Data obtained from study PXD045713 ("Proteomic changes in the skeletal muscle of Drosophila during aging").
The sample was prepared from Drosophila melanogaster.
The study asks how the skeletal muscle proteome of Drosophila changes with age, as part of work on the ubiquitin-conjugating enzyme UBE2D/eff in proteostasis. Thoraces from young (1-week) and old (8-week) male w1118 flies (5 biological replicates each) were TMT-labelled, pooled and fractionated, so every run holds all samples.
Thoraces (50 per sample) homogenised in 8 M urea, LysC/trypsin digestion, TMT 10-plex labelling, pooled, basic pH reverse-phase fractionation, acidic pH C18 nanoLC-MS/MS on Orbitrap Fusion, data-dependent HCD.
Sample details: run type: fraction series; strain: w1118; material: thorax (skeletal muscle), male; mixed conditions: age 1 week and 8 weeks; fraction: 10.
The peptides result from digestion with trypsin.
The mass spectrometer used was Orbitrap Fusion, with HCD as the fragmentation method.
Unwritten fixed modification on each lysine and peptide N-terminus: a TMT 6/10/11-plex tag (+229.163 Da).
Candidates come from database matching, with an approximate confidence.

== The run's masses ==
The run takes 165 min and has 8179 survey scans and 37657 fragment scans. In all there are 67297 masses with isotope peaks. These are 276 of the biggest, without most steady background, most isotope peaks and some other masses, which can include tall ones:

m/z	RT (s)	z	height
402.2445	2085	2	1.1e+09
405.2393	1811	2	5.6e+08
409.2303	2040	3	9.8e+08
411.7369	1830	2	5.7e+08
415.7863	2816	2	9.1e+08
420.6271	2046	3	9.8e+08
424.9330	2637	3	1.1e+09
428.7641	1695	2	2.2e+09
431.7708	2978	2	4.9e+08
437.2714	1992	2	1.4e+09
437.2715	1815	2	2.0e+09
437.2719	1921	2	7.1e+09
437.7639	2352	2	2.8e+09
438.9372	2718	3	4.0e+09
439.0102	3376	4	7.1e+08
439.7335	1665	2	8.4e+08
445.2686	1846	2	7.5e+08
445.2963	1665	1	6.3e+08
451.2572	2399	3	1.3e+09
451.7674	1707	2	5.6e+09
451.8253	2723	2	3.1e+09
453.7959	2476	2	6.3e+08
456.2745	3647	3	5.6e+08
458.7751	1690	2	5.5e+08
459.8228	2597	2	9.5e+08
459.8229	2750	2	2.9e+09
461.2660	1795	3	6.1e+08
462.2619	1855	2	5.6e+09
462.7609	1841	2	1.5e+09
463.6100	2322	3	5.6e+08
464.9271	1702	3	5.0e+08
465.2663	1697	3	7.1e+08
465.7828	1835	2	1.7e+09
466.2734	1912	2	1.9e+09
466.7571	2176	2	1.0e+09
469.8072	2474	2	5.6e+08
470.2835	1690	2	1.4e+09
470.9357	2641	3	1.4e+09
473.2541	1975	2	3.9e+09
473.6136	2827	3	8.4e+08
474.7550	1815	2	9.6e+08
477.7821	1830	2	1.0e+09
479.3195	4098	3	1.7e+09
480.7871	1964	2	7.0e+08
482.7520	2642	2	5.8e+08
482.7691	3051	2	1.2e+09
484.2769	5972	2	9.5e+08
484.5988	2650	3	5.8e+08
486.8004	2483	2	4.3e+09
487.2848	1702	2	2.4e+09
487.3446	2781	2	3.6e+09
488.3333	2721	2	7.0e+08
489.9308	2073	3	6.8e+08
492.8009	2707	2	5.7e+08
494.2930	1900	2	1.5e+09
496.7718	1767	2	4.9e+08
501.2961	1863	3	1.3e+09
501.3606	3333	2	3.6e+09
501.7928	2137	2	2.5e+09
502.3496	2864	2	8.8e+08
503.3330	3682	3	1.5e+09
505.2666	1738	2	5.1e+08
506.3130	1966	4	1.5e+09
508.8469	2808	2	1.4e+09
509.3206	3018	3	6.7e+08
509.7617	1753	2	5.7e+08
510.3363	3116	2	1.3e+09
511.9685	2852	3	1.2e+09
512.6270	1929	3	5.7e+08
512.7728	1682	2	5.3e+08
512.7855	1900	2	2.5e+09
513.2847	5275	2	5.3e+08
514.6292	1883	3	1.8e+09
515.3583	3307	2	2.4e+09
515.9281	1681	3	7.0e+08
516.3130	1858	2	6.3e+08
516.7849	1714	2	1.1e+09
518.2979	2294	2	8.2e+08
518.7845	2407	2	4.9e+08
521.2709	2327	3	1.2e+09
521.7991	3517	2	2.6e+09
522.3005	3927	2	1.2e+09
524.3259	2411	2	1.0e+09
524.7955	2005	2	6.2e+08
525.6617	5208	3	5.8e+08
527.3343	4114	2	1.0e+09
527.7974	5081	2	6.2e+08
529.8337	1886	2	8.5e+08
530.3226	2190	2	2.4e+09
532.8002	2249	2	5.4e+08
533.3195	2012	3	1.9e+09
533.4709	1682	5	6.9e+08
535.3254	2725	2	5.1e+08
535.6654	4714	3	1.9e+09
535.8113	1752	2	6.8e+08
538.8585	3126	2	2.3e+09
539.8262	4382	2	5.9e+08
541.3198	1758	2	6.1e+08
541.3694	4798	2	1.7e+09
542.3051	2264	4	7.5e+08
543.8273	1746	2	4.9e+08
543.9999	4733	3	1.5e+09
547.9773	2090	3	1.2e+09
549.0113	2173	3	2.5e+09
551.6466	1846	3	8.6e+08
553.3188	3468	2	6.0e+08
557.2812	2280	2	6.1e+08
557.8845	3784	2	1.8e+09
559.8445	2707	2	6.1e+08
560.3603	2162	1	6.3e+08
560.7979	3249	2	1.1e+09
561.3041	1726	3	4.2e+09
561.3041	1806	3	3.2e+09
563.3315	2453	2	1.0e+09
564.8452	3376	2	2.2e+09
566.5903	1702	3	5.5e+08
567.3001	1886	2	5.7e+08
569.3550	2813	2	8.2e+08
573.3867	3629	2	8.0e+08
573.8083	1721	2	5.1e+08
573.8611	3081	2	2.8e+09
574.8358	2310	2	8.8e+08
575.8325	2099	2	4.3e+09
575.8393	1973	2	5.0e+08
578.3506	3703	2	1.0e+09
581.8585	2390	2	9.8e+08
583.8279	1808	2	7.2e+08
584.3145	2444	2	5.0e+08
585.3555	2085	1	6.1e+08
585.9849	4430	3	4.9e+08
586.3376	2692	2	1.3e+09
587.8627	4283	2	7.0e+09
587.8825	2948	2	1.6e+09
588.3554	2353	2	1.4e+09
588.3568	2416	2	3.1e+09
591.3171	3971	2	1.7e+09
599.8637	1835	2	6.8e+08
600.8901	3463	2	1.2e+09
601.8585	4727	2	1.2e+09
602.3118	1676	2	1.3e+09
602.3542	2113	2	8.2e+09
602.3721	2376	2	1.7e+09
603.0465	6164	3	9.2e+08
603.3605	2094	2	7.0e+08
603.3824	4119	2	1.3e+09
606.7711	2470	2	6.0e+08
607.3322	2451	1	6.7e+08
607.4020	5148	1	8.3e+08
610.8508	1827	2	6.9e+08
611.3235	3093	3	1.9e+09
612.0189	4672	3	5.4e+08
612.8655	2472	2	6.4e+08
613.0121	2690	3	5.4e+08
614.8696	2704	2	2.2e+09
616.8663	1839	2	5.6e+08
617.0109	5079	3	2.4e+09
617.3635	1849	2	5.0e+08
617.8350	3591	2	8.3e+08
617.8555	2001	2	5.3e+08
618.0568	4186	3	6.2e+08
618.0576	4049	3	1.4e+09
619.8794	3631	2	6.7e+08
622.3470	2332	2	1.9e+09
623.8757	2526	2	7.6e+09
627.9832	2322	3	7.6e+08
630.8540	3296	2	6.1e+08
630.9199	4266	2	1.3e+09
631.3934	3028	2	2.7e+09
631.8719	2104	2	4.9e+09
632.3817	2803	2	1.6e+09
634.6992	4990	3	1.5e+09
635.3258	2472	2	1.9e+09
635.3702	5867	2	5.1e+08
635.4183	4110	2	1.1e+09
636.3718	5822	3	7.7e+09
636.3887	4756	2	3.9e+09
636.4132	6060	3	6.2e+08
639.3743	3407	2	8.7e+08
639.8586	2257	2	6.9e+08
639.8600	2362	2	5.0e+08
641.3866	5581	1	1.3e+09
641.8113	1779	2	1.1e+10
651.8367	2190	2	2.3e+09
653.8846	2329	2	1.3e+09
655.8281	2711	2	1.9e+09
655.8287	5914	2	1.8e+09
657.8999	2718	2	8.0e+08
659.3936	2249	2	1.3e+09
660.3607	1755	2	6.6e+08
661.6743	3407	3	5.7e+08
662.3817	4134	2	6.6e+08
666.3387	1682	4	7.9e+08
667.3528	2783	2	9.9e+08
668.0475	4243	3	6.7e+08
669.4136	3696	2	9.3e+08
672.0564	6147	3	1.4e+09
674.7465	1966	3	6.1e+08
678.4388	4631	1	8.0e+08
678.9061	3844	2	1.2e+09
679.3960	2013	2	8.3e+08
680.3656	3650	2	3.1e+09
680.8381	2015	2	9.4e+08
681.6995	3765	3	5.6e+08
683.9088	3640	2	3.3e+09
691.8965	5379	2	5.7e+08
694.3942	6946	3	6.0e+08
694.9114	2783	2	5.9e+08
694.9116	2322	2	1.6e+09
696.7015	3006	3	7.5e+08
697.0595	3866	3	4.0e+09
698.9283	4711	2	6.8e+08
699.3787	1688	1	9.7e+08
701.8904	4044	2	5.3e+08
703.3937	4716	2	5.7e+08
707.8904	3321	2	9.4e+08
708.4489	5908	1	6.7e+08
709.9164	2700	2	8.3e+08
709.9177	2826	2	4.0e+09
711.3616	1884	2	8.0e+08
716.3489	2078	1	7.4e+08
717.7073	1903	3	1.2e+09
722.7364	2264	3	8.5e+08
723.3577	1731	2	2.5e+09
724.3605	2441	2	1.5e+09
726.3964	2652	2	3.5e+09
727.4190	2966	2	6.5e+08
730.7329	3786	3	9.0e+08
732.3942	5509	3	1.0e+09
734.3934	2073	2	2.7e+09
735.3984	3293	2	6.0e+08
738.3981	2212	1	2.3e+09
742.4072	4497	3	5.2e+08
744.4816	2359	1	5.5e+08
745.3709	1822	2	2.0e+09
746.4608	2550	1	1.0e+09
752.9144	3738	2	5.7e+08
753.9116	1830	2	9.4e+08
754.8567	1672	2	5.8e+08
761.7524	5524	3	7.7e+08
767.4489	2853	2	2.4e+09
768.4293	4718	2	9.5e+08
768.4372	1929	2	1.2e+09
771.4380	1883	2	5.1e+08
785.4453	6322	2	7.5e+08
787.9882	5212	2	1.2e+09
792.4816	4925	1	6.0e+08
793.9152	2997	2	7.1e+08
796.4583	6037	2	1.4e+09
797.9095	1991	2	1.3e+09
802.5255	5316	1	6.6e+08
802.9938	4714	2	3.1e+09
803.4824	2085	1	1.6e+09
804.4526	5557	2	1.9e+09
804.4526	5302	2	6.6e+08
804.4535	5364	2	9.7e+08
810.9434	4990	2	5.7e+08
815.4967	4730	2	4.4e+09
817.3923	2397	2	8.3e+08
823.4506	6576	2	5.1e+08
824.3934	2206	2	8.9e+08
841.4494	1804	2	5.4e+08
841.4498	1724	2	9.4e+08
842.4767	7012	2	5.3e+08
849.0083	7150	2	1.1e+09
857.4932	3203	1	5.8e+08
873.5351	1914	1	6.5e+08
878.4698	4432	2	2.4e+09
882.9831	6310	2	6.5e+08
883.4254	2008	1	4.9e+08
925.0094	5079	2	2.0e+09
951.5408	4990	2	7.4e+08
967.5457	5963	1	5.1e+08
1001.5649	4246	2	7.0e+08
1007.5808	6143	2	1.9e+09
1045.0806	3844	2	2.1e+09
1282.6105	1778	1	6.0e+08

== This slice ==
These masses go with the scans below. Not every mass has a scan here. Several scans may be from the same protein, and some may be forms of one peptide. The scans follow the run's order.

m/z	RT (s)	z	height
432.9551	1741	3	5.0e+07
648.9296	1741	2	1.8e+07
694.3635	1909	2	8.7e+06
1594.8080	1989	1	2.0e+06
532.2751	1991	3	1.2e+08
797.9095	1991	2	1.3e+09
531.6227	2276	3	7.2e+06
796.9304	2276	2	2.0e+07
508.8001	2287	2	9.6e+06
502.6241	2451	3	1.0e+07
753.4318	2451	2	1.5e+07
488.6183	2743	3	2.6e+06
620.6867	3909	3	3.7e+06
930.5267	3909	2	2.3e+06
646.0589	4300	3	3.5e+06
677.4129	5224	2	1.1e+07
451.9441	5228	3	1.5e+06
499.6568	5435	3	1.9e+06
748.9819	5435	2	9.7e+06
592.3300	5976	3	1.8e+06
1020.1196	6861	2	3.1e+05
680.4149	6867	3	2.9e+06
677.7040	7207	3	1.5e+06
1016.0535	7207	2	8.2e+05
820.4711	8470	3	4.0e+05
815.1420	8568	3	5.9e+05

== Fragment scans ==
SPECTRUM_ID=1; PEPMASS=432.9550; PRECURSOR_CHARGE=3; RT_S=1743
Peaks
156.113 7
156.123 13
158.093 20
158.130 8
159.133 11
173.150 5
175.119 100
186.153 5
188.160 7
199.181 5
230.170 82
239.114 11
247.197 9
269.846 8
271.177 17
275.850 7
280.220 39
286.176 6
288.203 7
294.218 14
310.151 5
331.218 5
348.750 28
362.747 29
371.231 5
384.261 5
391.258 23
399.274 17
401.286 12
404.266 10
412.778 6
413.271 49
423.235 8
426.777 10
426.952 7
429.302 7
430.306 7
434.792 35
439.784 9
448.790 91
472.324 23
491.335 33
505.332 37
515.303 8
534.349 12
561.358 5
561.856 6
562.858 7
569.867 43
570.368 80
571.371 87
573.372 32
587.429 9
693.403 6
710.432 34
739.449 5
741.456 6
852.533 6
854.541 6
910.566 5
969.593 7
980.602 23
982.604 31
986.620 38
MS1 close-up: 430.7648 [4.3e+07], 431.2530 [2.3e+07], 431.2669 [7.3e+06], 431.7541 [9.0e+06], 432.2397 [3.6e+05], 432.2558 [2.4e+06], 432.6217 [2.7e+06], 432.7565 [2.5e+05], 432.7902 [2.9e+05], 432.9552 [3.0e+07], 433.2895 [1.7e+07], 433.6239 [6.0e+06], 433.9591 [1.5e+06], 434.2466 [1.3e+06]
Putative peptide: KHTALLR (99%)
Protein: Cytochrome b-c1 complex subunit 8 (UQCR-Q, Q9VVH5)
Fragment matches:
  175.119 y(1)
  448.790 b(4)^2
  230.170 cleaved tag
  413.271 b(3)^2
  505.332 b(5)^2
  710.432 y(6)
  573.372 y(5)
  362.747 b(2)^2
  472.324 y(4)
  158.093 y(1)-NH3
  271.177 y(2)-NH3
  294.218 b(1)^2
  401.286 y(3)
  404.266 b(3)-H2O^2
  587.429 b(1)
  439.784 b(4)-H2O^2
  423.235 int(HTAL)
  288.203 y(2)
  426.952 parent-H2O^3
  286.176 int(TAL)
  693.403 y(6)-NH3
  310.151 int(HTA)
  384.261 y(3)-NH3

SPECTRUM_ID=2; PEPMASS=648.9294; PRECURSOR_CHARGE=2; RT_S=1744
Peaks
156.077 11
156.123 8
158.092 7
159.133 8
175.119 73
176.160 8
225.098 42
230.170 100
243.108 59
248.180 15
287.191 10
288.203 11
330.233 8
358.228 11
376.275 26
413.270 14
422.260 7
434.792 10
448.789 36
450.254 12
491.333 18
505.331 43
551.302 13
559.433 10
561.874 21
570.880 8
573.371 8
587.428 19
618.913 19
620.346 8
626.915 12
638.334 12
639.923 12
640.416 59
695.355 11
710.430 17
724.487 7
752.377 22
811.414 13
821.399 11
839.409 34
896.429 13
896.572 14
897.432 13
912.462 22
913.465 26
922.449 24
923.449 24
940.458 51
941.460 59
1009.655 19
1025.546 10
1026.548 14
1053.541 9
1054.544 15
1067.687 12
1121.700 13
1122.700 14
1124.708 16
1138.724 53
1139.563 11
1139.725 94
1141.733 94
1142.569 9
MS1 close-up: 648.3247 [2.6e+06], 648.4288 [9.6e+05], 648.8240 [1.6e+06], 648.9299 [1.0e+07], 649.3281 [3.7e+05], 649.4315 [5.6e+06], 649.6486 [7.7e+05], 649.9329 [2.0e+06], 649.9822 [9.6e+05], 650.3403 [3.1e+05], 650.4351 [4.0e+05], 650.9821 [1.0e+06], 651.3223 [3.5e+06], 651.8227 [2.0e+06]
The same neutral mass as scan 1, in a different charge state and at about the same time. Recurring here: that scan's b(1), b(4)^2, b(5)^2, y(1), y(2), y(5) and y(6).
Putative peptide: KHTALLR (95%)
Protein: Cytochrome b-c1 complex subunit 8 (UQCR-Q, Q9VVH5)
Fragment matches:
  230.170 cleaved tag
  175.119 y(1)
  640.416 parent-NH3^2
  505.331 b(5)^2
  448.789 b(4)^2
  561.874 b(6)^2
  587.428 b(1)
  1009.655 b(5)
  710.430 y(6)
  896.572 b(4)
  639.923 parent-H2O^2
  288.203 y(2)
  287.191 y(5)^2
  559.433 a(1)
  573.371 y(5)
  158.092 y(1)-NH3
  724.487 b(2)

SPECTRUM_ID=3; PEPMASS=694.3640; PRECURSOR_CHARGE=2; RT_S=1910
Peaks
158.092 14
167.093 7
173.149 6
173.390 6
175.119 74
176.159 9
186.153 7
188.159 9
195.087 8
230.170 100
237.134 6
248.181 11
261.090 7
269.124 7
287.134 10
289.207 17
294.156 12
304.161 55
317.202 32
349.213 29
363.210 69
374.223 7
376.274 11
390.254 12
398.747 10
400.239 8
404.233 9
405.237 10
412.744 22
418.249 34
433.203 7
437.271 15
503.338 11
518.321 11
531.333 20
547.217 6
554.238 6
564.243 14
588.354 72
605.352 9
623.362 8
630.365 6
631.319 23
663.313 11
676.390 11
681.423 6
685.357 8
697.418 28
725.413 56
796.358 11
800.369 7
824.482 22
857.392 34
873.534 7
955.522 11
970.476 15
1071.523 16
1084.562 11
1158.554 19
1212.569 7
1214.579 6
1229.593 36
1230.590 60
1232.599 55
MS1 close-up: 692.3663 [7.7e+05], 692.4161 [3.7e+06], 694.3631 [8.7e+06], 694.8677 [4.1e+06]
Putative peptide: STIGHVMEER (99%)
Protein: Cytochrome P450 6g1 (Cyp6g1, Q9V674)
Fragment matches:
  230.170 cleaved tag
  175.119 y(1)
  588.354 b(4)
  363.210 b(5)^2
  725.413 b(5)
  304.161 y(2)
  418.249 b(2)
  857.392 y(7)
  317.202 b(1)
  697.418 a(5)
  412.744 b(6)^2
  824.482 b(6)
  531.333 b(3)
  289.207 a(1)
  1071.523 y(9)
  970.476 y(8)
  564.243 y(4)
  158.092 y(1)-NH3
  294.156 int(GHV)
  390.254 a(2)
  955.522 b(7)
  1084.562 b(8)
  663.313 y(5)
  503.338 a(3)
  287.134 y(2)-NH3
  195.087 int(GH)
  685.357 parent-H2O^2
  400.239 b(2)-H2O
  800.369 y(6)
  433.203 y(3)
  167.093 int(GH-CO)
  261.090 int(ME)
  547.217 y(4)-NH3
  237.134 int(HV)

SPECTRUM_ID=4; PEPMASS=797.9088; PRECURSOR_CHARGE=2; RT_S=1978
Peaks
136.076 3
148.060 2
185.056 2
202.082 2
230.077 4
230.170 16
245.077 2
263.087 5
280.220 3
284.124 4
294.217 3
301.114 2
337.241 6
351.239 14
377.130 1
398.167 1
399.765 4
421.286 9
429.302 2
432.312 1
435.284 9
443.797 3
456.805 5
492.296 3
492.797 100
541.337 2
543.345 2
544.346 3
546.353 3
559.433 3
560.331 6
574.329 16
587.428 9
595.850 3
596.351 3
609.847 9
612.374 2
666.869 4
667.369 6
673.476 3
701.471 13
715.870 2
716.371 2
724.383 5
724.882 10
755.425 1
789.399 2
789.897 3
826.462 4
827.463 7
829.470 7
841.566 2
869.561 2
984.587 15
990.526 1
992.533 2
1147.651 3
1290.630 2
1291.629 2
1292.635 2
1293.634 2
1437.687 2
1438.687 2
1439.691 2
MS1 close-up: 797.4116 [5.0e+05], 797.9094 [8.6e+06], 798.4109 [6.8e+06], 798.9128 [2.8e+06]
Putative peptide: KNPADYANDE (99%)
Protein: Cytochrome b-c1 complex subunit 8 (UQCR-Q, Q9VVH5)
Fragment matches:
  492.797 b(5)^2
  574.329 b(6)^2
  230.170 cleaved tag
  984.587 b(5)
  701.471 b(2)
  587.428 b(1)
  609.847 b(7)^2
  667.369 b(8)^2 isotope
  724.383 b(9)^2
  263.087 y(2)
  666.869 b(8)^2
  230.077 int(ND)
  284.124 int(PAD)
  673.476 a(2)
  559.433 a(1)
  1147.651 b(6)
  136.076 immonium Y
  789.897 parent-NH3^2 isotope
  841.566 a(4)
  789.399 parent-NH3^2
  869.561 b(4)
  716.371 b(9)-NH3^2 isotope
  301.114 int(AND)
  148.060 y(1)
  202.082 int(ND-CO)
  715.870 b(9)-NH3^2
  245.077 y(2)-H2O
  377.130 y(3)
  398.167 int(NPAD)

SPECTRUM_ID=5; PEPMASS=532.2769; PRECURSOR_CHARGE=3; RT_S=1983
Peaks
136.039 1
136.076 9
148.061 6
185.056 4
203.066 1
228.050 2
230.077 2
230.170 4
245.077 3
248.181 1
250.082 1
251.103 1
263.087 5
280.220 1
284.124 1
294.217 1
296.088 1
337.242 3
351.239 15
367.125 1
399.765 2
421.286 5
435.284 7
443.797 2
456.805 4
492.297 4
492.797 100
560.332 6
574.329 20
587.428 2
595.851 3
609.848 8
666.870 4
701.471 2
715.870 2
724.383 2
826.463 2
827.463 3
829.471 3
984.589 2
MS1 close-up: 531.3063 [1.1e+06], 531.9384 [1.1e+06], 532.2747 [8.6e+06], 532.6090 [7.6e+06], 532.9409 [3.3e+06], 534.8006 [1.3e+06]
Same neutral mass as scan 4, in a different charge state and at about the same time. Shared peaks include that scan's b(5), b(5)^2, b(6)^2, b(7)^2, b(8)^2, b(9)^2, y(1) and y(2).
Putative peptide: KNPADYANDE (99%)
Protein: Cytochrome b-c1 complex subunit 8 (UQCR-Q, Q9VVH5)
Fragment matches:
  492.797 b(5)^2
  574.329 b(6)^2
  351.239 b(2)^2
  136.076 immonium Y
  609.848 b(7)^2
  435.284 b(4)^2
  148.061 y(1)
  263.087 y(2)
  666.870 b(8)^2
  230.170 cleaved tag
  245.077 y(2)-H2O
  984.589 b(5)
  701.471 b(2)
  715.870 b(9)-NH3^2
  724.383 b(9)^2
  399.765 b(3)^2
  230.077 int(ND)
  587.428 b(1)
  284.124 int(PAD)
  294.217 b(1)^2

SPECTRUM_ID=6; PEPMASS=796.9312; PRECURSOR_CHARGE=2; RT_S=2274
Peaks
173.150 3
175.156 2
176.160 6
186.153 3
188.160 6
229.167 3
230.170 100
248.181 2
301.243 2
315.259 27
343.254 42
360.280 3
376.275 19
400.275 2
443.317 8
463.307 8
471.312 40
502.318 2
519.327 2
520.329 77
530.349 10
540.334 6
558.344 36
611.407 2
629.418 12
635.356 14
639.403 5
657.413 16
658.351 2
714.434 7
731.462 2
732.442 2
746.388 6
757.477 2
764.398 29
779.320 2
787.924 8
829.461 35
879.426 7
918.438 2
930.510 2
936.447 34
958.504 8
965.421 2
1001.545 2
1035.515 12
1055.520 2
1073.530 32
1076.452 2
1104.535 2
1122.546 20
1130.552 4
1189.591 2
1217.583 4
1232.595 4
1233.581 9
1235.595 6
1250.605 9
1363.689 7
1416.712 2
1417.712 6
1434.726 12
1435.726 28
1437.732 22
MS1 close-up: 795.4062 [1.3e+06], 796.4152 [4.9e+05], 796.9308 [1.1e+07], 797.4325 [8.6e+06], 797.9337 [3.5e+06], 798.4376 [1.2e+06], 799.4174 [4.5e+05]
Putative peptide: LQSVGDEDGSK (99%)
Protein: Signal recognition particle receptor subunit beta (Q6IDG2)
Fragment matches:
  230.170 cleaved tag
  520.329 y(3)
  343.254 b(1)
  471.312 b(2)
  558.344 b(3)
  829.461 b(6)
  936.447 y(7)
  1073.530 b(8)
  764.398 y(5)
  315.259 a(1)
  1122.546 y(9)
  376.275 y(1)
  657.413 b(4)
  635.356 y(4)
  629.418 a(4)
  1035.515 y(8)
  530.349 a(3)
  1233.581 y(10)-NH3
  1250.605 y(10)
  443.317 a(2)
  463.307 y(2)
  787.924 parent-H2O^2
  958.504 b(7)
  714.434 b(5)
  879.426 y(6)
  746.388 y(5)-H2O
  540.334 b(3)-H2O
  639.403 b(4)-H2O
  1232.595 y(10)-H2O
  1217.583 b(10)
  1130.552 b(9)
  1104.535 y(9)-H2O
  502.318 y(3)-H2O
  930.510 a(7)
  1189.591 a(10)
  918.438 y(7)-H2O
  1055.520 b(8)-H2O

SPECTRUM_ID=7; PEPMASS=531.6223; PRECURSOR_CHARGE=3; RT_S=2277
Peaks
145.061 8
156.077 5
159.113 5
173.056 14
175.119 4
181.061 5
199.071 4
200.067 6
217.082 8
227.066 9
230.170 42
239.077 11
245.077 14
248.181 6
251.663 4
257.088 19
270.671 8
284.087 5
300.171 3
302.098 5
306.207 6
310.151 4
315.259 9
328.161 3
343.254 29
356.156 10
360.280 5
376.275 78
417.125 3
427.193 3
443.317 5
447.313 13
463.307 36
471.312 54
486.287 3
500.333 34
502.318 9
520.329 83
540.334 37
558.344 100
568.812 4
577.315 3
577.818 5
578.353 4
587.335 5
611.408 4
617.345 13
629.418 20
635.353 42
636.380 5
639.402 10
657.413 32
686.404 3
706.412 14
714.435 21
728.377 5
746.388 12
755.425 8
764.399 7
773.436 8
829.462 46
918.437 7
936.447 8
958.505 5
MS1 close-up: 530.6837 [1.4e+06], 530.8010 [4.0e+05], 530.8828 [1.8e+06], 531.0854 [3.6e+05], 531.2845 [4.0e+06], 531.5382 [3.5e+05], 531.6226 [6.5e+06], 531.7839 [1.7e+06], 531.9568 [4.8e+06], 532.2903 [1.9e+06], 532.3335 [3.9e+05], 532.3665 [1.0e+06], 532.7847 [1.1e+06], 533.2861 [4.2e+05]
Same neutral mass as scan 6, in a different charge state and at about the same time. Recurring here: that scan's b(6), b(7), y(1), y(2), y(3), y(4), y(5) and y(7).
Putative peptide: LQSVGDEDGSK (99%)
Protein: Signal recognition particle receptor subunit beta (Q6IDG2)
Fragment matches:
  558.344 b(3)
  520.329 y(3)
  376.275 y(1)
  471.312 b(2)
  829.462 b(6)
  230.170 cleaved tag
  635.353 y(4)
  540.334 b(3)-H2O
  463.307 y(2)
  657.413 b(4)
  343.254 b(1)
  714.435 b(5)
  629.418 a(4)
  173.056 int(GD)
  245.077 int(DE)
  617.345 y(4)-H2O
  746.388 y(5)-H2O
  639.402 b(4)-H2O
  315.259 a(1)
  227.066 int(DE-H2O)
  502.318 y(3)-H2O
  217.082 int(DE-CO)
  145.061 int(GS)
  936.447 y(7)
  764.399 y(5)
  918.437 y(7)-H2O
  443.317 a(2)
  958.505 b(7)
  284.087 int(GDE-H2O)
  302.098 int(GDE)
  251.663 y(3)-H2O^2
  417.125 int(GDED)

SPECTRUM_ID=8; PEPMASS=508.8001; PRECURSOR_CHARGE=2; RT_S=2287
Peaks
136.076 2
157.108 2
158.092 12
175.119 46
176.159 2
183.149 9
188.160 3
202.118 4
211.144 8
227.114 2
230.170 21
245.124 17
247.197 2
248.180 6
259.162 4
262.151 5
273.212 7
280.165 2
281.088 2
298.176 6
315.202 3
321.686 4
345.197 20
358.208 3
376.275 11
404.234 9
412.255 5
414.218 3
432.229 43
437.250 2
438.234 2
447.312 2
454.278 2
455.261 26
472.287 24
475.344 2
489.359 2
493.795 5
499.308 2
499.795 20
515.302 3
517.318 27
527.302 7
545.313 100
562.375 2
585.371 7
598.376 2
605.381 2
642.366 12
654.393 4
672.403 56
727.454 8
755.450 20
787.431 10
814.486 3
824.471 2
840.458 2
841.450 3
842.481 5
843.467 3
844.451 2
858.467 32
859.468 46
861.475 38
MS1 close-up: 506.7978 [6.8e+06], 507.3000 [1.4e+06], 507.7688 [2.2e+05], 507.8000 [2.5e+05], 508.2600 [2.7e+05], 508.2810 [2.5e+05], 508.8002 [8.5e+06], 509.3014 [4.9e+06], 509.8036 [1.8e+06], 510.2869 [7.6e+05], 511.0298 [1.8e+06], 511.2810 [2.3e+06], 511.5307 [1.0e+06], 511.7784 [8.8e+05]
Putative peptide: DSIPLSR (99%)
Protein: Gamma-glutamylcyclotransferase (Dmel\CG4306, Q9VVP9)
Fragment matches:
  545.313 b(3)
  672.403 y(6)
  175.119 y(1)
  432.229 b(2)
  517.318 a(3)
  455.261 y(4)-NH3
  472.287 y(4)
  230.170 cleaved tag
  755.450 b(5)
  499.795 parent-H2O^2
  345.197 b(1)
  245.124 y(2)-NH3
  642.366 b(4)
  158.092 y(1)-NH3
  183.149 int(IP-CO)
  404.234 a(2)
  211.144 int(IP)
  727.454 a(5)
  585.371 y(5)
  527.302 b(3)-H2O
  298.176 int(SIP)
  262.151 y(2)
  842.481 b(6)
  654.393 y(6)-H2O
  358.208 y(3)-NH3
  814.486 a(6)
  414.218 b(2)-H2O
  824.471 b(6)-H2O
  280.165 int(SIP-H2O)
  454.278 y(4)-H2O
  157.108 y(1)-H2O

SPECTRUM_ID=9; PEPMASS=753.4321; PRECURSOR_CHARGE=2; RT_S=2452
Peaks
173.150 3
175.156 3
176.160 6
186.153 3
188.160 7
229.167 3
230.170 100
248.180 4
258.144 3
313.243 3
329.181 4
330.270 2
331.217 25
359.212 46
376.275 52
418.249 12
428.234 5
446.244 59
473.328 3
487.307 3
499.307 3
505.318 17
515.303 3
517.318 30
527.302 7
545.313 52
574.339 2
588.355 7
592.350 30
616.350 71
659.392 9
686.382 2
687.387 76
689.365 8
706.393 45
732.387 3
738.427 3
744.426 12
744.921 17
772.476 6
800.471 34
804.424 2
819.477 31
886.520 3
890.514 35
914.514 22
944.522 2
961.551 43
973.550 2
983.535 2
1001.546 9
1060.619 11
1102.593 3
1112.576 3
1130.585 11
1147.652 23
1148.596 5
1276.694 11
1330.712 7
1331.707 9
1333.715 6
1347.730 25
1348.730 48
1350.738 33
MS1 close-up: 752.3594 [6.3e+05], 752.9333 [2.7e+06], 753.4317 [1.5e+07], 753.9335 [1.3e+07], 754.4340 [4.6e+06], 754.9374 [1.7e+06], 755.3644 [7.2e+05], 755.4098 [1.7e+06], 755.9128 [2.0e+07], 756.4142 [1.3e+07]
Putative peptide: ESVAALNSEK (99%)
Protein: Golgin-245 (Golgin245, Q9W1R3)
Fragment matches:
  230.170 cleaved tag
  687.387 b(5)
  616.350 b(4)
  446.244 b(2)
  545.313 b(3)
  376.275 y(1)
  359.212 b(1)
  706.393 y(4)
  961.551 y(7)
  890.514 y(6)
  800.471 b(6)
  819.477 y(5)
  592.350 y(3)
  517.318 a(3)
  331.217 a(1)
  1147.652 y(9)
  914.514 b(7)
  505.318 y(2)
  744.921 parent-NH3^2
  744.426 parent-H2O^2
  418.249 a(2)
  1060.619 y(8)
  1130.585 b(9)
  1001.546 b(8)
  659.392 a(5)
  689.365 y(4)-NH3
  588.355 a(4)
  527.302 b(3)-H2O
  772.476 a(6)
  428.234 b(2)-H2O
  329.181 int(SVAA)
  487.307 y(2)-H2O
  1102.593 a(9)
  886.520 a(7)
  258.144 int(SVA)
  1112.576 b(9)-H2O
  973.550 a(8)
  944.522 y(7)-NH3
  574.339 y(3)-H2O
  983.535 b(8)-H2O

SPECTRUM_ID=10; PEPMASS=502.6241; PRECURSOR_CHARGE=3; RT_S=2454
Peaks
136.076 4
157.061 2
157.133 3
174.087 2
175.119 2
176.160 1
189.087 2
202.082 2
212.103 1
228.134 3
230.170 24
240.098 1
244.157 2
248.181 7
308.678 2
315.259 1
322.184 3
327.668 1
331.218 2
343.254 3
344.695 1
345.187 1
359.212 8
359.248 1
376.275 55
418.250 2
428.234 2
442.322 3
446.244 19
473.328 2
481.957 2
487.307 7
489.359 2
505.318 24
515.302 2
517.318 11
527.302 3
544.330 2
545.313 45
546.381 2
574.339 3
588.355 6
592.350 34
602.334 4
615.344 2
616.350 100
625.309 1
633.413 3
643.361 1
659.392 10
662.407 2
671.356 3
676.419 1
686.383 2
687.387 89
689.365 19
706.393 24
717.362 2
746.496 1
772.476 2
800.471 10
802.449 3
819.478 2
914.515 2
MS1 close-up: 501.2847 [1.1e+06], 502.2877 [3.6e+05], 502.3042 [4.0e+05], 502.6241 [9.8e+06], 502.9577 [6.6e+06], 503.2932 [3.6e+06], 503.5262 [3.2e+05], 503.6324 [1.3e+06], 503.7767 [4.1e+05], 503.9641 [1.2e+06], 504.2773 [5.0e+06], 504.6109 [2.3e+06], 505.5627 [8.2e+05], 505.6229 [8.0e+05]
Same neutral mass as scan 9, in a different charge state and at about the same time. Recurring here: scan 9's b(5), b(6), b(7), y(1), y(2), y(3), y(4) and y(5).
Putative peptide: ESVAALNSEK (99%)
Protein: Golgin-245 (Golgin245, Q9W1R3)
Fragment matches:
  616.350 b(4)
  687.387 b(5)
  376.275 y(1)
  545.313 b(3)
  592.350 y(3)
  706.393 y(4)
  230.170 cleaved tag
  505.318 y(2)
  446.244 b(2)
  689.365 y(4)-NH3
  517.318 a(3)
  800.471 b(6)
  659.392 a(5)
  359.212 b(1)
  487.307 y(2)-H2O
  588.355 a(4)
  527.302 b(3)-H2O
  802.449 y(5)-NH3
  574.339 y(3)-H2O
  228.134 int(LN)
  202.082 int(NS)
  331.218 a(1)
  772.476 a(6)
  418.250 a(2)
  244.157 y(2)-H2O^2
  428.234 b(2)-H2O
  819.478 y(5)
  914.515 b(7)
  174.087 int(NS-CO)
  344.695 y(4)-H2O^2
  345.187 y(4)-NH3^2
  359.248 y(1)-NH3

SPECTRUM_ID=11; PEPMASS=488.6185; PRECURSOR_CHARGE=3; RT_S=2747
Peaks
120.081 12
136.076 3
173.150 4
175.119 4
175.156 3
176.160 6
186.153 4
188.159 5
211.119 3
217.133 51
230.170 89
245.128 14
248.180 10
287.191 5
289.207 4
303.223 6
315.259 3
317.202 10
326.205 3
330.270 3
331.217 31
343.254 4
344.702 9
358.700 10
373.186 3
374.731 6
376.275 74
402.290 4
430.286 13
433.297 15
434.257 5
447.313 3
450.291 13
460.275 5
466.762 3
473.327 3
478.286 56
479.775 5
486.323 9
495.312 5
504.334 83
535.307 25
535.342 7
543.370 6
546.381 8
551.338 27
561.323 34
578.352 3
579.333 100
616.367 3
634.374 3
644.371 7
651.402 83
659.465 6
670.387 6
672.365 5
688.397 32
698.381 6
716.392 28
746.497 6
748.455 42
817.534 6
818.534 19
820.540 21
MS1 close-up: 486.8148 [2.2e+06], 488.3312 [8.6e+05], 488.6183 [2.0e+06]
Putative peptide: TFTHPFQK (99%)
Protein: Calcineurin-like phosphoesterase domain-containing protein (Mpped, Q9VT29)
Fragment matches:
  579.333 b(3)
  230.170 cleaved tag
  504.334 y(2)
  651.402 y(3)
  376.275 y(1)
  478.286 b(2)
  217.133 int(PF-CO)
  748.455 y(4)
  561.323 b(3)-H2O
  688.397 a(4)
  331.217 b(1)
  716.392 b(4)
  551.338 a(3)
  245.128 int(PF)
  450.291 a(2)
  120.081 immonium F
  358.700 b(4)^2
  486.323 y(2)-H2O
  303.223 a(1)
  374.731 y(4)^2
  698.381 b(4)-H2O
  460.275 b(2)-H2O
  373.186 int(PFQ)
  634.374 y(3)-NH3
  326.205 y(3)^2

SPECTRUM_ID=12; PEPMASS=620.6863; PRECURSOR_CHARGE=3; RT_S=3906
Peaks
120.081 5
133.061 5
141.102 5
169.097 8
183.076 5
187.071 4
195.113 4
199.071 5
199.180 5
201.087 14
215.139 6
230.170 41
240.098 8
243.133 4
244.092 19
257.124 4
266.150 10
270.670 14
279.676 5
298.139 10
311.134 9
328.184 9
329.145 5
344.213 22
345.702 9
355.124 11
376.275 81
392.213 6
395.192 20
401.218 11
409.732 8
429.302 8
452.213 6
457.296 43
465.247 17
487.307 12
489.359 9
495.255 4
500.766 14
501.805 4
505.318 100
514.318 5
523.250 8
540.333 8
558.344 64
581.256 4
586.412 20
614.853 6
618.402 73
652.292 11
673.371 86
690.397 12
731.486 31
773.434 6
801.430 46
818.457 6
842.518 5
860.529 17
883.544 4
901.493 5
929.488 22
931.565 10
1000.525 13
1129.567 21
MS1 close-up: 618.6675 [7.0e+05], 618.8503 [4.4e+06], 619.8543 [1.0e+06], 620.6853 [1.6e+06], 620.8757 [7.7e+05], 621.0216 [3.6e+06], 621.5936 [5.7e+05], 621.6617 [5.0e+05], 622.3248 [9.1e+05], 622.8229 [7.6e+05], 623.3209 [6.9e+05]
Putative peptide: NLTDQQAELLEK (99%)
Protein: FI12113p (CG8398-RA, C9QPJ5)
Fragment matches:
  505.318 y(2)
  673.371 b(4)
  376.275 y(1)
  618.402 y(3)
  558.344 b(3)
  801.430 b(5)
  457.296 b(2)
  230.170 cleaved tag
  731.486 y(4)
  929.488 b(6)
  344.213 b(1)
  1129.567 b(8)
  244.092 int(DQ)
  860.529 y(5)
  201.087 int(AE)
  1000.525 b(7)
  487.307 y(2)-H2O
  931.565 y(6)
  311.134 int(QAE-H2O)
  540.333 b(3)-H2O
  429.302 a(2)
  773.434 a(5)
  215.139 int(LT)
  842.518 y(5)-H2O
  901.493 a(6)
  183.076 int(AE-H2O)
  329.145 int(QAE)
  243.133 int(EL)
  257.124 int(QQ)

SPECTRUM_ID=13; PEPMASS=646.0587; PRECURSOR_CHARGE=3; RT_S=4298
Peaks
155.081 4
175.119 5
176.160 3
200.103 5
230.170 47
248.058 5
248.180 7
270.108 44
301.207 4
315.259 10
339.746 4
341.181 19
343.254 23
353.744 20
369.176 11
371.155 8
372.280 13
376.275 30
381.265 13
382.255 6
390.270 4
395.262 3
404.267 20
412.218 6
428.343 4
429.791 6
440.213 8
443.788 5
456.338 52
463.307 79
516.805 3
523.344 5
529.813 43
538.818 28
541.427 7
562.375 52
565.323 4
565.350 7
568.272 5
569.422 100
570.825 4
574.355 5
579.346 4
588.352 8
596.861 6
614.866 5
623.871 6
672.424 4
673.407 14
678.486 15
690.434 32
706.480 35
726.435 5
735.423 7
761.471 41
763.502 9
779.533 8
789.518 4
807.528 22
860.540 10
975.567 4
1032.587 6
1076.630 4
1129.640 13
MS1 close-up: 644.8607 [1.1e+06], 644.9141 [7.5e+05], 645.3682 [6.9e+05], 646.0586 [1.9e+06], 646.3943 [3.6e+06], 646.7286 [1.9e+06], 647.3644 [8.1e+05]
Putative peptide: ILLHTPGDVAQVSK (99%)
Protein: Pickpocket 26 (ppk26, Q9VS73)
Fragment matches:
  569.422 b(3)
  463.307 y(2)
  456.338 b(2)
  562.375 y(3)
  230.170 cleaved tag
  270.108 int(PGD)
  529.813 b(8)-H2O^2
  761.471 y(5)
  706.480 b(4)
  690.434 y(4)
  376.275 y(1)
  538.818 b(8)^2
  343.254 b(1)
  807.528 b(5)
  404.267 b(5)^2
  353.744 b(4)^2
  678.486 a(4)
  673.407 y(4)-NH3
  1129.640 y(9)
  369.176 int(PGDV)
  860.540 y(6)
  315.259 a(1)
  588.352 b(9)^2
  440.213 int(PGDVA)
  371.155 int(TPGD)
  779.533 a(5)
  541.427 a(3)
  1032.587 y(8)
  623.871 b(10)^2
  443.788 b(6)-H2O^2
  568.272 int(PGDVAQ)
  614.866 b(10)-H2O^2
  200.103 int(AQ)
  579.346 b(9)-H2O^2
  1076.630 b(8)
  428.343 a(2)
  672.424 y(4)-H2O
  789.518 b(5)-H2O
  155.081 int(PG)
  975.567 y(7)
  565.323 y(9)^2
  395.262 b(5)-H2O^2

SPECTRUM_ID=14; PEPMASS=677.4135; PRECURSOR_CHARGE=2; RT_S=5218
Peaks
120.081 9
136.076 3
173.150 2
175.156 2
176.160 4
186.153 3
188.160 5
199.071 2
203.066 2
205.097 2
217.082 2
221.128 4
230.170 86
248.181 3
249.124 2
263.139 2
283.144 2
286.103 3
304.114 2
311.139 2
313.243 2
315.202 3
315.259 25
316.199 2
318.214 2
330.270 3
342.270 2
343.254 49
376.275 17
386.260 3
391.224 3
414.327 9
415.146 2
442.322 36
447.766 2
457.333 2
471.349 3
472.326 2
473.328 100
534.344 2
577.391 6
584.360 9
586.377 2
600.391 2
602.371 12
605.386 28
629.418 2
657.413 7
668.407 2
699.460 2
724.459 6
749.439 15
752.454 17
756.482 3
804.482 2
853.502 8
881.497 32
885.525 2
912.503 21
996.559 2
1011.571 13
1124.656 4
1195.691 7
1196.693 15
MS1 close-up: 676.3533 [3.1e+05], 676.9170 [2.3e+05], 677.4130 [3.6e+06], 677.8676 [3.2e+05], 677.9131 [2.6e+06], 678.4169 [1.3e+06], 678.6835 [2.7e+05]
Putative peptide: LVYFEPK (99%)
Protein: pantothenate kinase (fbl, Q9NHN2)
Fragment matches:
  473.328 y(2)
  230.170 cleaved tag
  343.254 b(1)
  442.322 b(2)
  881.497 b(5)
  605.386 b(3)
  315.259 a(1)
  912.503 y(5)
  752.454 b(4)
  376.275 y(1)
  749.439 y(4)
  1011.571 y(6)
  602.371 y(3)
  584.360 y(3)-H2O
  414.327 a(2)
  120.081 immonium F
  853.502 a(5)
  724.459 a(4)
  577.391 a(3)
  136.076 immonium Y
  263.139 int(VY)
  283.144 int(YF-CO)
  668.407 parent-H2O^2
  311.139 int(YF)

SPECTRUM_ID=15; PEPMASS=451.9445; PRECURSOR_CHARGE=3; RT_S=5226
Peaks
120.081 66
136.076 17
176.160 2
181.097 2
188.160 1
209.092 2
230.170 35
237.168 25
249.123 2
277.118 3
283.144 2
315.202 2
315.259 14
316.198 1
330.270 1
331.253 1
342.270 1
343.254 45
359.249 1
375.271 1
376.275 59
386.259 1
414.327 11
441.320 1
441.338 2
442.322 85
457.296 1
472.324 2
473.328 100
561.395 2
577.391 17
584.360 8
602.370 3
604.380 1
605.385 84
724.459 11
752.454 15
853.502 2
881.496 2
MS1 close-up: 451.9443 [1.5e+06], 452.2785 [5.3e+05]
The same neutral mass as scan 14, in a different charge state and at about the same time. Shared peaks include that scan's b(1), b(2), b(3), b(4), b(5), y(1), y(2) and y(3).
Putative peptide: LVYFEPK (99%)
Protein: pantothenate kinase (fbl, Q9NHN2)
Fragment matches:
  473.328 y(2)
  442.322 b(2)
  605.385 b(3)
  120.081 immonium F
  376.275 y(1)
  343.254 b(1)
  230.170 cleaved tag
  237.168 y(2)^2
  577.391 a(3)
  136.076 immonium Y
  752.454 b(4)
  315.259 a(1)
  414.327 a(2)
  724.459 a(4)
  584.360 y(3)-H2O
  277.118 int(FE)
  602.370 y(3)
  853.502 a(5)
  881.496 b(5)
  249.123 int(FE-CO)
  359.249 y(1)-NH3

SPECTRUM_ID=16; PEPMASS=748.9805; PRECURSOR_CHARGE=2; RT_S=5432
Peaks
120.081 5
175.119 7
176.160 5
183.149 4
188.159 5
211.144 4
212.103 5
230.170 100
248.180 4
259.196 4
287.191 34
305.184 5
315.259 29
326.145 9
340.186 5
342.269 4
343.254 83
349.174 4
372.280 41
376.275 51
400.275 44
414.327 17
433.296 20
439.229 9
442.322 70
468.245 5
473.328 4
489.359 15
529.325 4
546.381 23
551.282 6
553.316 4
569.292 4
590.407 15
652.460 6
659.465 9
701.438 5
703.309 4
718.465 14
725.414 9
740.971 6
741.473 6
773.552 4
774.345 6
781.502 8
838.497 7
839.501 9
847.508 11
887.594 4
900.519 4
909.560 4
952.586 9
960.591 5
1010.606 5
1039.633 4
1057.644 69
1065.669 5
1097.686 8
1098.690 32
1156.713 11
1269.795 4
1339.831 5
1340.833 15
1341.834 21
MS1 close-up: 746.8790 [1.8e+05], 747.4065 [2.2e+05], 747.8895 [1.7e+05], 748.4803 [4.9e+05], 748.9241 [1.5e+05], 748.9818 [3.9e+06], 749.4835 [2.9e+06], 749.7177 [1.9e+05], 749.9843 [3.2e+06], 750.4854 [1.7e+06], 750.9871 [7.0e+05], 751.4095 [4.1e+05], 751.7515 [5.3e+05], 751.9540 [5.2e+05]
Putative peptide: GIPNNLILGK (99%)
Protein: Multiprotein bridging factor 1, isoform E (mbf1, M9PFR6)
Fragment matches:
  230.170 cleaved tag
  376.275 y(1)
  400.275 b(2)
  372.280 a(2)
  287.191 b(1)
  546.381 y(3)
  433.296 y(2)
  725.414 b(5)
  659.465 y(4)
  439.229 int(IPNN)
  326.145 int(PNN)
  1097.686 y(8)
  838.497 b(6)
  259.196 a(1)

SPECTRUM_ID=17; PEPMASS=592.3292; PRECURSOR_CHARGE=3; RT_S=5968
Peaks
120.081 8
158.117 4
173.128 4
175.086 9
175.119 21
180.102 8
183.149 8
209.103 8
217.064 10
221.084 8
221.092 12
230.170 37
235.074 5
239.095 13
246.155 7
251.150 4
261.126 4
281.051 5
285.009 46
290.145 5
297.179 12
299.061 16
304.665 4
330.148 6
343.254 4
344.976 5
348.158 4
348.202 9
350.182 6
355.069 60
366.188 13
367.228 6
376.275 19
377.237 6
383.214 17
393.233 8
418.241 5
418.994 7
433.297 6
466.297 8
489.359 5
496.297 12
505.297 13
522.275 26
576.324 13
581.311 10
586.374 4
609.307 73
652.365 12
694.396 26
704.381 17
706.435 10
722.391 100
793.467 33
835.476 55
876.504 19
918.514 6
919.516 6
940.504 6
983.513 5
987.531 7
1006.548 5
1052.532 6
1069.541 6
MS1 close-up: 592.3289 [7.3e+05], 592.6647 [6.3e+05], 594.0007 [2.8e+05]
Putative peptide: YESILM[Oxidation]SLPLHAR (99%)
Protein: Oxygen-dependent coproporphyrinogen-III oxidase (Coprox, Q9V3D2)
Fragment matches:
  722.391 b(4)
  609.307 b(3)
  835.476 b(5)
  230.170 cleaved tag
  793.467 y(7)
  694.396 a(4)
  522.275 b(2)
  175.119 y(1)
  876.504 y(8)-CH4SO
  383.214 y(3)
  704.381 b(4)-H2O
  576.324 y(5)-NH3
  366.188 y(3)-NH3
  297.179 y(5)^2
  496.297 y(4)
  706.435 y(6)
  217.064 int(M[Oxidation]S-H2O)
  581.311 a(3)
  348.202 int(PLH)
  393.233 b(1)
  209.103 int(HA)
  246.155 y(2)
  330.148 int(LM[Oxidation]S-H2O)
  940.504 y(8)
  1069.541 b(7)
  919.516 b(6)-CH4SO isotope
  918.514 b(6)-CH4SO
  235.074 int(M[Oxidation]S)
  348.158 int(LM[Oxidation]S)
  251.150 int(LH)
  261.126 int(LM[Oxidation])

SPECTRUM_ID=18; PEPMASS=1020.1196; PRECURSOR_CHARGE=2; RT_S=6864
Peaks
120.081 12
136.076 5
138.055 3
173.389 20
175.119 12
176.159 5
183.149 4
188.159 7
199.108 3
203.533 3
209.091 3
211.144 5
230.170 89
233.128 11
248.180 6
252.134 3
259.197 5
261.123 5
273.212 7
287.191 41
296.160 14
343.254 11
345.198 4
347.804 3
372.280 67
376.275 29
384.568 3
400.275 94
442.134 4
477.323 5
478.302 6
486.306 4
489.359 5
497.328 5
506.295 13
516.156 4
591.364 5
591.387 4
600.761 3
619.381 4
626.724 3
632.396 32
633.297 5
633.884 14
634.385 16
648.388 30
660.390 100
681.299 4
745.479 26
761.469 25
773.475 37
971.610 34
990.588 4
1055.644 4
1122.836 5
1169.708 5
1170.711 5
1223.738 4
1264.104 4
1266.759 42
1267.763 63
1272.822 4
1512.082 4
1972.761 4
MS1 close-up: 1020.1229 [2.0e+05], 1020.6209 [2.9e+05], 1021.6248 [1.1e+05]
Putative peptide: GIPYIPPTPIIGNTK (99%)
Protein: Cytochrome P450 6g1 (Cyp6g1, Q9V674)
Fragment matches:
  660.390 b(4)
  400.275 b(2)
  230.170 cleaved tag
  372.280 a(2)
  1267.763 y(10) isotope
  1266.759 y(10)
  287.191 b(1)
  773.475 b(5)
  971.610 y(7)
  632.396 a(4)
  648.388 y(4)
  376.275 y(1)
  745.479 a(5)
  761.469 y(5)
  634.385 y(10)^2 isotope
  633.884 y(10)^2
  296.160 int(PPT)
  506.295 int(PPTPI)
  233.128 int(PY-CO)
  211.144 int(IP)
  477.323 y(2)
  1170.711 y(9) isotope
  136.076 immonium Y
  497.328 b(3)
  591.364 y(3)
  259.197 a(1)
  261.123 int(PY)
  1169.708 y(9)
  183.149 int(IP-CO)
  619.381 int(PPTPII)
  486.306 y(7)^2
  199.108 int(PT)

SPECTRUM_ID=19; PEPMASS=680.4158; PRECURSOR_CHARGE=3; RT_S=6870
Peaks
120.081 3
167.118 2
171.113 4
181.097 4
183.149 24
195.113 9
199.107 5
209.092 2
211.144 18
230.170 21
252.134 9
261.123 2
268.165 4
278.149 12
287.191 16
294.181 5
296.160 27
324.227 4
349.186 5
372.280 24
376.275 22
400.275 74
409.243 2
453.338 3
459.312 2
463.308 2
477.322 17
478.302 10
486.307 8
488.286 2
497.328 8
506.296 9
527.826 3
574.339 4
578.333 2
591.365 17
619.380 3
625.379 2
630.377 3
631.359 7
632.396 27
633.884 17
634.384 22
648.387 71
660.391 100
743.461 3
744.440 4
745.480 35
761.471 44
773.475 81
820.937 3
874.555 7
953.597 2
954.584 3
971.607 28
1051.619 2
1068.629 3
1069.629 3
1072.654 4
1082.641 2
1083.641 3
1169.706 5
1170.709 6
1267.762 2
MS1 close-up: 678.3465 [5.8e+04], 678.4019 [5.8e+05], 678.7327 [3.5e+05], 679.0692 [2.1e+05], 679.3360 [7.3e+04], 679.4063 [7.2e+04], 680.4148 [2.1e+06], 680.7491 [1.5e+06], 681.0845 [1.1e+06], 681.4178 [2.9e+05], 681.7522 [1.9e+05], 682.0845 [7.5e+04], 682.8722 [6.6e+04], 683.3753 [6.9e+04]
Same neutral mass as scan 18, in a different charge state and at about the same time. The peaks in common include that scan's y(2), y(3), y(4), y(5), y(7), y(7)^2, y(9) and y(10)^2.
Putative peptide: GIPYIPPTPIIGNTK (99%)
Protein: Cytochrome P450 6g1 (Cyp6g1, Q9V674)
Fragment matches:
  660.391 b(4)
  773.475 b(5)
  400.275 b(2)
  648.387 y(4)
  761.471 y(5)
  745.480 a(5)
  971.607 y(7)
  632.396 a(4)
  296.160 int(PPT)
  372.280 a(2)
  183.149 int(IP-CO)
  634.384 y(10)^2 isotope
  376.275 y(1)
  230.170 cleaved tag
  211.144 int(IP)
  633.884 y(10)^2
  477.322 y(2)
  591.365 y(3)
  287.191 b(1)
  278.149 int(PPT-H2O)
  506.296 int(PPTPI)
  195.113 int(PP)
  497.328 b(3)
  486.307 y(7)^2
  631.359 y(4)-NH3
  874.555 y(6)
  1170.709 y(9) isotope
  199.107 int(PT)
  1169.706 y(9)
  181.097 int(PT-H2O)
  574.339 y(3)-NH3
  1072.654 y(8)
  171.113 int(IG)
  744.440 y(5)-NH3
  324.227 int(PII)
  527.826 y(8)-H2O^2
  954.584 y(7)-NH3
  630.377 y(4)-H2O
  619.380 int(PPTPII)
  1069.629 b(8) isotope
  743.461 y(5)-H2O
  1068.629 b(8)
  261.123 int(PY)
  409.243 int(IPPT)
  167.118 int(PP-CO)
  459.312 y(2)-H2O
  953.597 y(7)-H2O

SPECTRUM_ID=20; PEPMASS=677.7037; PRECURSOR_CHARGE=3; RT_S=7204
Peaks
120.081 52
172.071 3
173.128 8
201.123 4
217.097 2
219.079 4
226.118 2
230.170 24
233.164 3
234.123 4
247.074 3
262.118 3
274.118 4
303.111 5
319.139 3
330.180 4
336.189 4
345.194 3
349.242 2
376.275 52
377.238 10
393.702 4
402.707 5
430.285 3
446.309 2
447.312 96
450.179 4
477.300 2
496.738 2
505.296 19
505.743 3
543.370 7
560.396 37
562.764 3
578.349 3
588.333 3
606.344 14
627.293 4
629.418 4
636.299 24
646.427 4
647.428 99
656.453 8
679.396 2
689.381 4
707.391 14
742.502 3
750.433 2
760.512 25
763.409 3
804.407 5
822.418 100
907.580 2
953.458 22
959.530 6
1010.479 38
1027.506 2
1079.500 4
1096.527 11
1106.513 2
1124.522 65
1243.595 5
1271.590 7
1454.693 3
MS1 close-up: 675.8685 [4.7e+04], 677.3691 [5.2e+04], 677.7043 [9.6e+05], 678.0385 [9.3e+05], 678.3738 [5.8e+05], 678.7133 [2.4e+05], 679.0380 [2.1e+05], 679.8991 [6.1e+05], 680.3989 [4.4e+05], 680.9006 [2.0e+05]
Putative peptide: FQTTDMGNFLSLAK (99%)
Protein: pantothenate kinase (fbl, Q9NHN2)
Fragment matches:
  822.418 b(5)
  647.428 y(4)
  447.312 y(2)
  1124.522 b(8)
  120.081 immonium F
  376.275 y(1)
  1010.479 b(7)
  560.396 y(3)
  760.512 y(5)
  230.170 cleaved tag
  953.458 b(6)
  505.296 b(2)
  606.344 b(3)
  707.391 b(4)
  1096.527 a(8)
  377.238 b(1)
  173.128 int(LS-CO)
  1271.590 b(9)
  543.370 y(3)-NH3
  1243.595 a(9)
  303.111 int(MGN)
  804.407 b(5)-H2O
  201.123 int(LS)
  234.123 int(NF-CO)
  689.381 b(4)-H2O
  629.418 y(4)-H2O
  219.079 int(DM-CO)
  450.179 int(MGNF)
  742.502 y(5)-H2O
  247.074 int(DM)
  430.285 y(2)-NH3
  319.139 int(GNF)
  172.071 int(GN)
  578.349 a(3)
  588.333 b(3)-H2O
  262.118 int(NF)
  1454.693 b(11)-NH3
  907.580 y(6)
  1106.513 b(8)-H2O
  679.396 a(4)
  477.300 a(2)
  349.242 a(1)

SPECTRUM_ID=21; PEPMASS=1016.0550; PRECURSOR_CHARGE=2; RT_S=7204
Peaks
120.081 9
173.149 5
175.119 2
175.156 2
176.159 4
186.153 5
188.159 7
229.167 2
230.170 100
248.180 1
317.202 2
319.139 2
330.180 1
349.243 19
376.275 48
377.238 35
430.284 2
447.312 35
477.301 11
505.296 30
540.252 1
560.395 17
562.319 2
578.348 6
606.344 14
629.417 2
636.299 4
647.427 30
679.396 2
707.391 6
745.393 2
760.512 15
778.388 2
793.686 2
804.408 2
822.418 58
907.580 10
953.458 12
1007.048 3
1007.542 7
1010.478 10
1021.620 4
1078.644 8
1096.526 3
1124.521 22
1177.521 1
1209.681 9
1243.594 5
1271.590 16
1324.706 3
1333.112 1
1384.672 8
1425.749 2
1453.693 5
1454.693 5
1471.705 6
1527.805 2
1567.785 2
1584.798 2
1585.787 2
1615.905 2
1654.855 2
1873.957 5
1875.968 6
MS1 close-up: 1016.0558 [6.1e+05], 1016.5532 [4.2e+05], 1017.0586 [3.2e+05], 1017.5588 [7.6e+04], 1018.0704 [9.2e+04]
Same neutral mass as scan 20, in a different charge state and at about the same time. Recurring here: scan 20's b(8), b(9), y(1), y(2), y(3), y(4), y(5) and y(6).
Putative peptide: FQTTDMGNFLSLAK (99%)
Protein: pantothenate kinase (fbl, Q9NHN2)
Fragment matches:
  230.170 cleaved tag
  822.418 b(5)
  376.275 y(1)
  447.312 y(2)
  377.238 b(1)
  647.427 y(4)
  505.296 b(2)
  1124.521 b(8)
  349.243 a(1)
  560.395 y(3)
  1271.590 b(9)
  760.512 y(5)
  606.344 b(3)
  953.458 b(6)
  477.301 a(2)
  907.580 y(6)
  1010.478 b(7)
  1209.681 y(9)
  120.081 immonium F
  1078.644 y(8)
  1384.672 b(10)
  1007.542 parent-NH3^2
  1471.705 b(11)
  707.391 b(4)
  578.348 a(3)
  1243.594 a(9)
  1454.693 b(11)-H2O isotope
  1453.693 b(11)-H2O
  1021.620 y(7)
  1324.706 y(10)
  1096.526 a(8)
  1007.048 parent-H2O^2
  1425.749 y(11)
  679.396 a(4)
  430.284 y(2)-NH3
  1654.855 y(13)
  319.139 int(GNF)
  1585.787 b(12) isotope
  804.408 b(5)-H2O
  629.417 y(4)-H2O
  1584.798 b(12)

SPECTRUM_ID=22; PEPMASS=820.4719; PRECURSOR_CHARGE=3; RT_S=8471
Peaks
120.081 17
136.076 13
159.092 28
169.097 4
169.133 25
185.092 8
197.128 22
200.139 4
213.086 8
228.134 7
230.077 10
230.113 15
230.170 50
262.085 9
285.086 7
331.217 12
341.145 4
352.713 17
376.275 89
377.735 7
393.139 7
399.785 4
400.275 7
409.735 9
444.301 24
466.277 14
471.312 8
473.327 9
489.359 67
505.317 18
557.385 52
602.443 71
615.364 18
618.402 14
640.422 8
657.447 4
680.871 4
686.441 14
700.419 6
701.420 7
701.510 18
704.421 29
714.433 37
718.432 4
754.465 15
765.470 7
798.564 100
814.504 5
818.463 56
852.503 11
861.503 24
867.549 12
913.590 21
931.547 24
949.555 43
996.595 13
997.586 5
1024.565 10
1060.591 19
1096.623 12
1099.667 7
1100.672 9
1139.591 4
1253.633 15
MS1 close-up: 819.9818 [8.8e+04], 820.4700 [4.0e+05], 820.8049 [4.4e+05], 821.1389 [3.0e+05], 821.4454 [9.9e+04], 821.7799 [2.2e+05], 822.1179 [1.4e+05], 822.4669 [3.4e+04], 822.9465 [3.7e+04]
Putative peptide: TLLM[Oxidation]NLETQAWDPVLLK (99%)
Protein: glycerol kinase (Gk2, Q961K9)
Fragment matches:
  798.564 y(5)
  376.275 y(1)
  602.443 y(3)
  489.359 y(2)
  818.463 b(5)
  557.385 b(3)
  230.170 cleaved tag
  704.421 b(4)
  159.092 immonium W
  169.133 int(PV-CO)
  931.547 b(6)
  444.301 b(2)
  197.128 int(PV)
  913.590 y(6)
  1060.591 b(7)
  701.510 y(4)
  230.113 int(TQ)
  754.465 b(5)-CH4SO
  996.595 b(7)-CH4SO
  867.549 b(6)-CH4SO
  331.217 b(1)
  1100.672 y(7) isotope
  262.085 int(M[Oxidation]N)
  213.086 int(DP)
  185.092 int(DP-CO)
  640.422 b(4)-CH4SO
  1099.667 y(7)
  228.134 int(NL)
  200.139 int(NL-CO)
  399.785 y(5)^2

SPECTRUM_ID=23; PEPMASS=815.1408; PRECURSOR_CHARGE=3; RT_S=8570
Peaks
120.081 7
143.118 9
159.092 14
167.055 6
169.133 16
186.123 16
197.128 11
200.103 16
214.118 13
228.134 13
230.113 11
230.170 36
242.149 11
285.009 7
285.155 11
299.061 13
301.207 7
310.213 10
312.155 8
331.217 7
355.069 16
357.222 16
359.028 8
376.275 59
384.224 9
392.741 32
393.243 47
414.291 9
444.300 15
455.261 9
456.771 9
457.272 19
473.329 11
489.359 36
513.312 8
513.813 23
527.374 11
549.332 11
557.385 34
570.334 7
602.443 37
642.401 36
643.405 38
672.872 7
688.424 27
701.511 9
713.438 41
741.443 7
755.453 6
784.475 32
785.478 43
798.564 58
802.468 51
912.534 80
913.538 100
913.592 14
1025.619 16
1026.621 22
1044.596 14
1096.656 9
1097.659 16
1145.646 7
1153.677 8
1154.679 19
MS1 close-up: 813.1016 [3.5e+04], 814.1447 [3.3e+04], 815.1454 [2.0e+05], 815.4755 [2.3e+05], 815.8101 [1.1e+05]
Compared with scan 22, this peptide measures about 15.99 Da lighter. The peaks in common include that scan's b(2), b(3), y(1), y(2), y(3), y(4), y(5) and y(6). Moved by the same mass: scan 22's b(4) to 688.424, b(5) to 802.468, b(7) to 1044.596.
Putative peptide: TLLMNLETQAWDPVLLK (99%)
Protein: glycerol kinase (Gk2, Q961K9)
Fragment matches:
  376.275 y(1)
  798.564 y(5)
  802.468 b(5)
  602.443 y(3)
  489.359 y(2)
  230.170 cleaved tag
  557.385 b(3)
  688.424 b(4)
  444.300 b(2)
  913.592 y(6)
  1044.596 b(7)
  159.092 immonium W
  310.213 int(PVL)
  701.511 y(4)
  312.155 int(DPV)
  1153.677 y(8)-NH3
  331.217 b(1)
  1145.646 b(8)

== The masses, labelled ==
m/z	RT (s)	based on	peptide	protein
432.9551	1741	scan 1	KHTALLR	UQCR-Q
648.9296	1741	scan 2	KHTALLR	UQCR-Q
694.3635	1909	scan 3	STIGHVMEER	Cyp6g1
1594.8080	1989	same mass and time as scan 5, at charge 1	KNPADYANDE	UQCR-Q
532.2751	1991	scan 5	KNPADYANDE	UQCR-Q
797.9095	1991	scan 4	KNPADYANDE	UQCR-Q
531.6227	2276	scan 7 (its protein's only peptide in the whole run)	LQSVGDEDGSK	Signal recognition particle receptor subunit beta (Q6IDG2) (rests on one peptide)
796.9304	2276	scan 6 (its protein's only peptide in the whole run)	LQSVGDEDGSK	Signal recognition particle receptor subunit beta (Q6IDG2) (rests on one peptide)
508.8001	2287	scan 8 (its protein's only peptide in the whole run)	DSIPLSR	Gamma-glutamylcyclotransferase (Q9VVP9) (rests on one peptide)
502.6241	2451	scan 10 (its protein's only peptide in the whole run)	ESVAALNSEK	Golgin245 (rests on one peptide)
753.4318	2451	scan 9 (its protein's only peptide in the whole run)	ESVAALNSEK	Golgin245 (rests on one peptide)
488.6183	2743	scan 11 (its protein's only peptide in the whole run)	TFTHPFQK	Mpped (rests on one peptide)
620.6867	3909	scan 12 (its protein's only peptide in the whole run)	NLTDQQAELLEK	FI12113p (C9QPJ5) (rests on one peptide)
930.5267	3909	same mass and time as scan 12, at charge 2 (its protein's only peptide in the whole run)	NLTDQQAELLEK	FI12113p (C9QPJ5) (rests on one peptide)
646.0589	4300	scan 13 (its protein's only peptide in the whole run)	ILLHTPGDVAQVSK	ppk26 (rests on one peptide)
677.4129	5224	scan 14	LVYFEPK	fbl
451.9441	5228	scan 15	LVYFEPK	fbl
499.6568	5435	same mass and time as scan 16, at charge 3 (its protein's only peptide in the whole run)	GIPNNLILGK	mbf1 (rests on one peptide)
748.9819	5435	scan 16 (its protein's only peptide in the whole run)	GIPNNLILGK	mbf1 (rests on one peptide)
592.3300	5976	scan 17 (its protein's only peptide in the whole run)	YESILM[Oxidation]SLPLHAR	Coprox (rests on one peptide)
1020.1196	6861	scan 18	GIPYIPPTPIIGNTK	Cyp6g1
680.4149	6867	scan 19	GIPYIPPTPIIGNTK	Cyp6g1
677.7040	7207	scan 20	FQTTDMGNFLSLAK	fbl
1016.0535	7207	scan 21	FQTTDMGNFLSLAK	fbl
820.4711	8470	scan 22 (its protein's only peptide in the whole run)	TLLM[Oxidation]NLETQAWDPVLLK	Gk2 (rests on one peptide)
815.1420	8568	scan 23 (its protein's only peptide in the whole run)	TLLMNLETQAWDPVLLK	Gk2 (rests on one peptide)

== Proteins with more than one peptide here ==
- Scans 1, 2, 4 and 5: 2 peptides of Cytochrome b-c1 complex subunit 8 (UQCR-Q, Q9VVH5). These scans cover residues 73-89 of its 89 residues.
- Scans 3, 18 and 19: 2 peptides of Cytochrome P450 6g1 (Cyp6g1, Q9V674). These scans cover residues 32-46 and 256-265 of its 524 residues.
- Scans 14, 15, 20 and 21: 2 peptides of pantothenate kinase (fbl, Q9NHN2). These scans cover residues 126-132 and 188-201 of its 512 residues.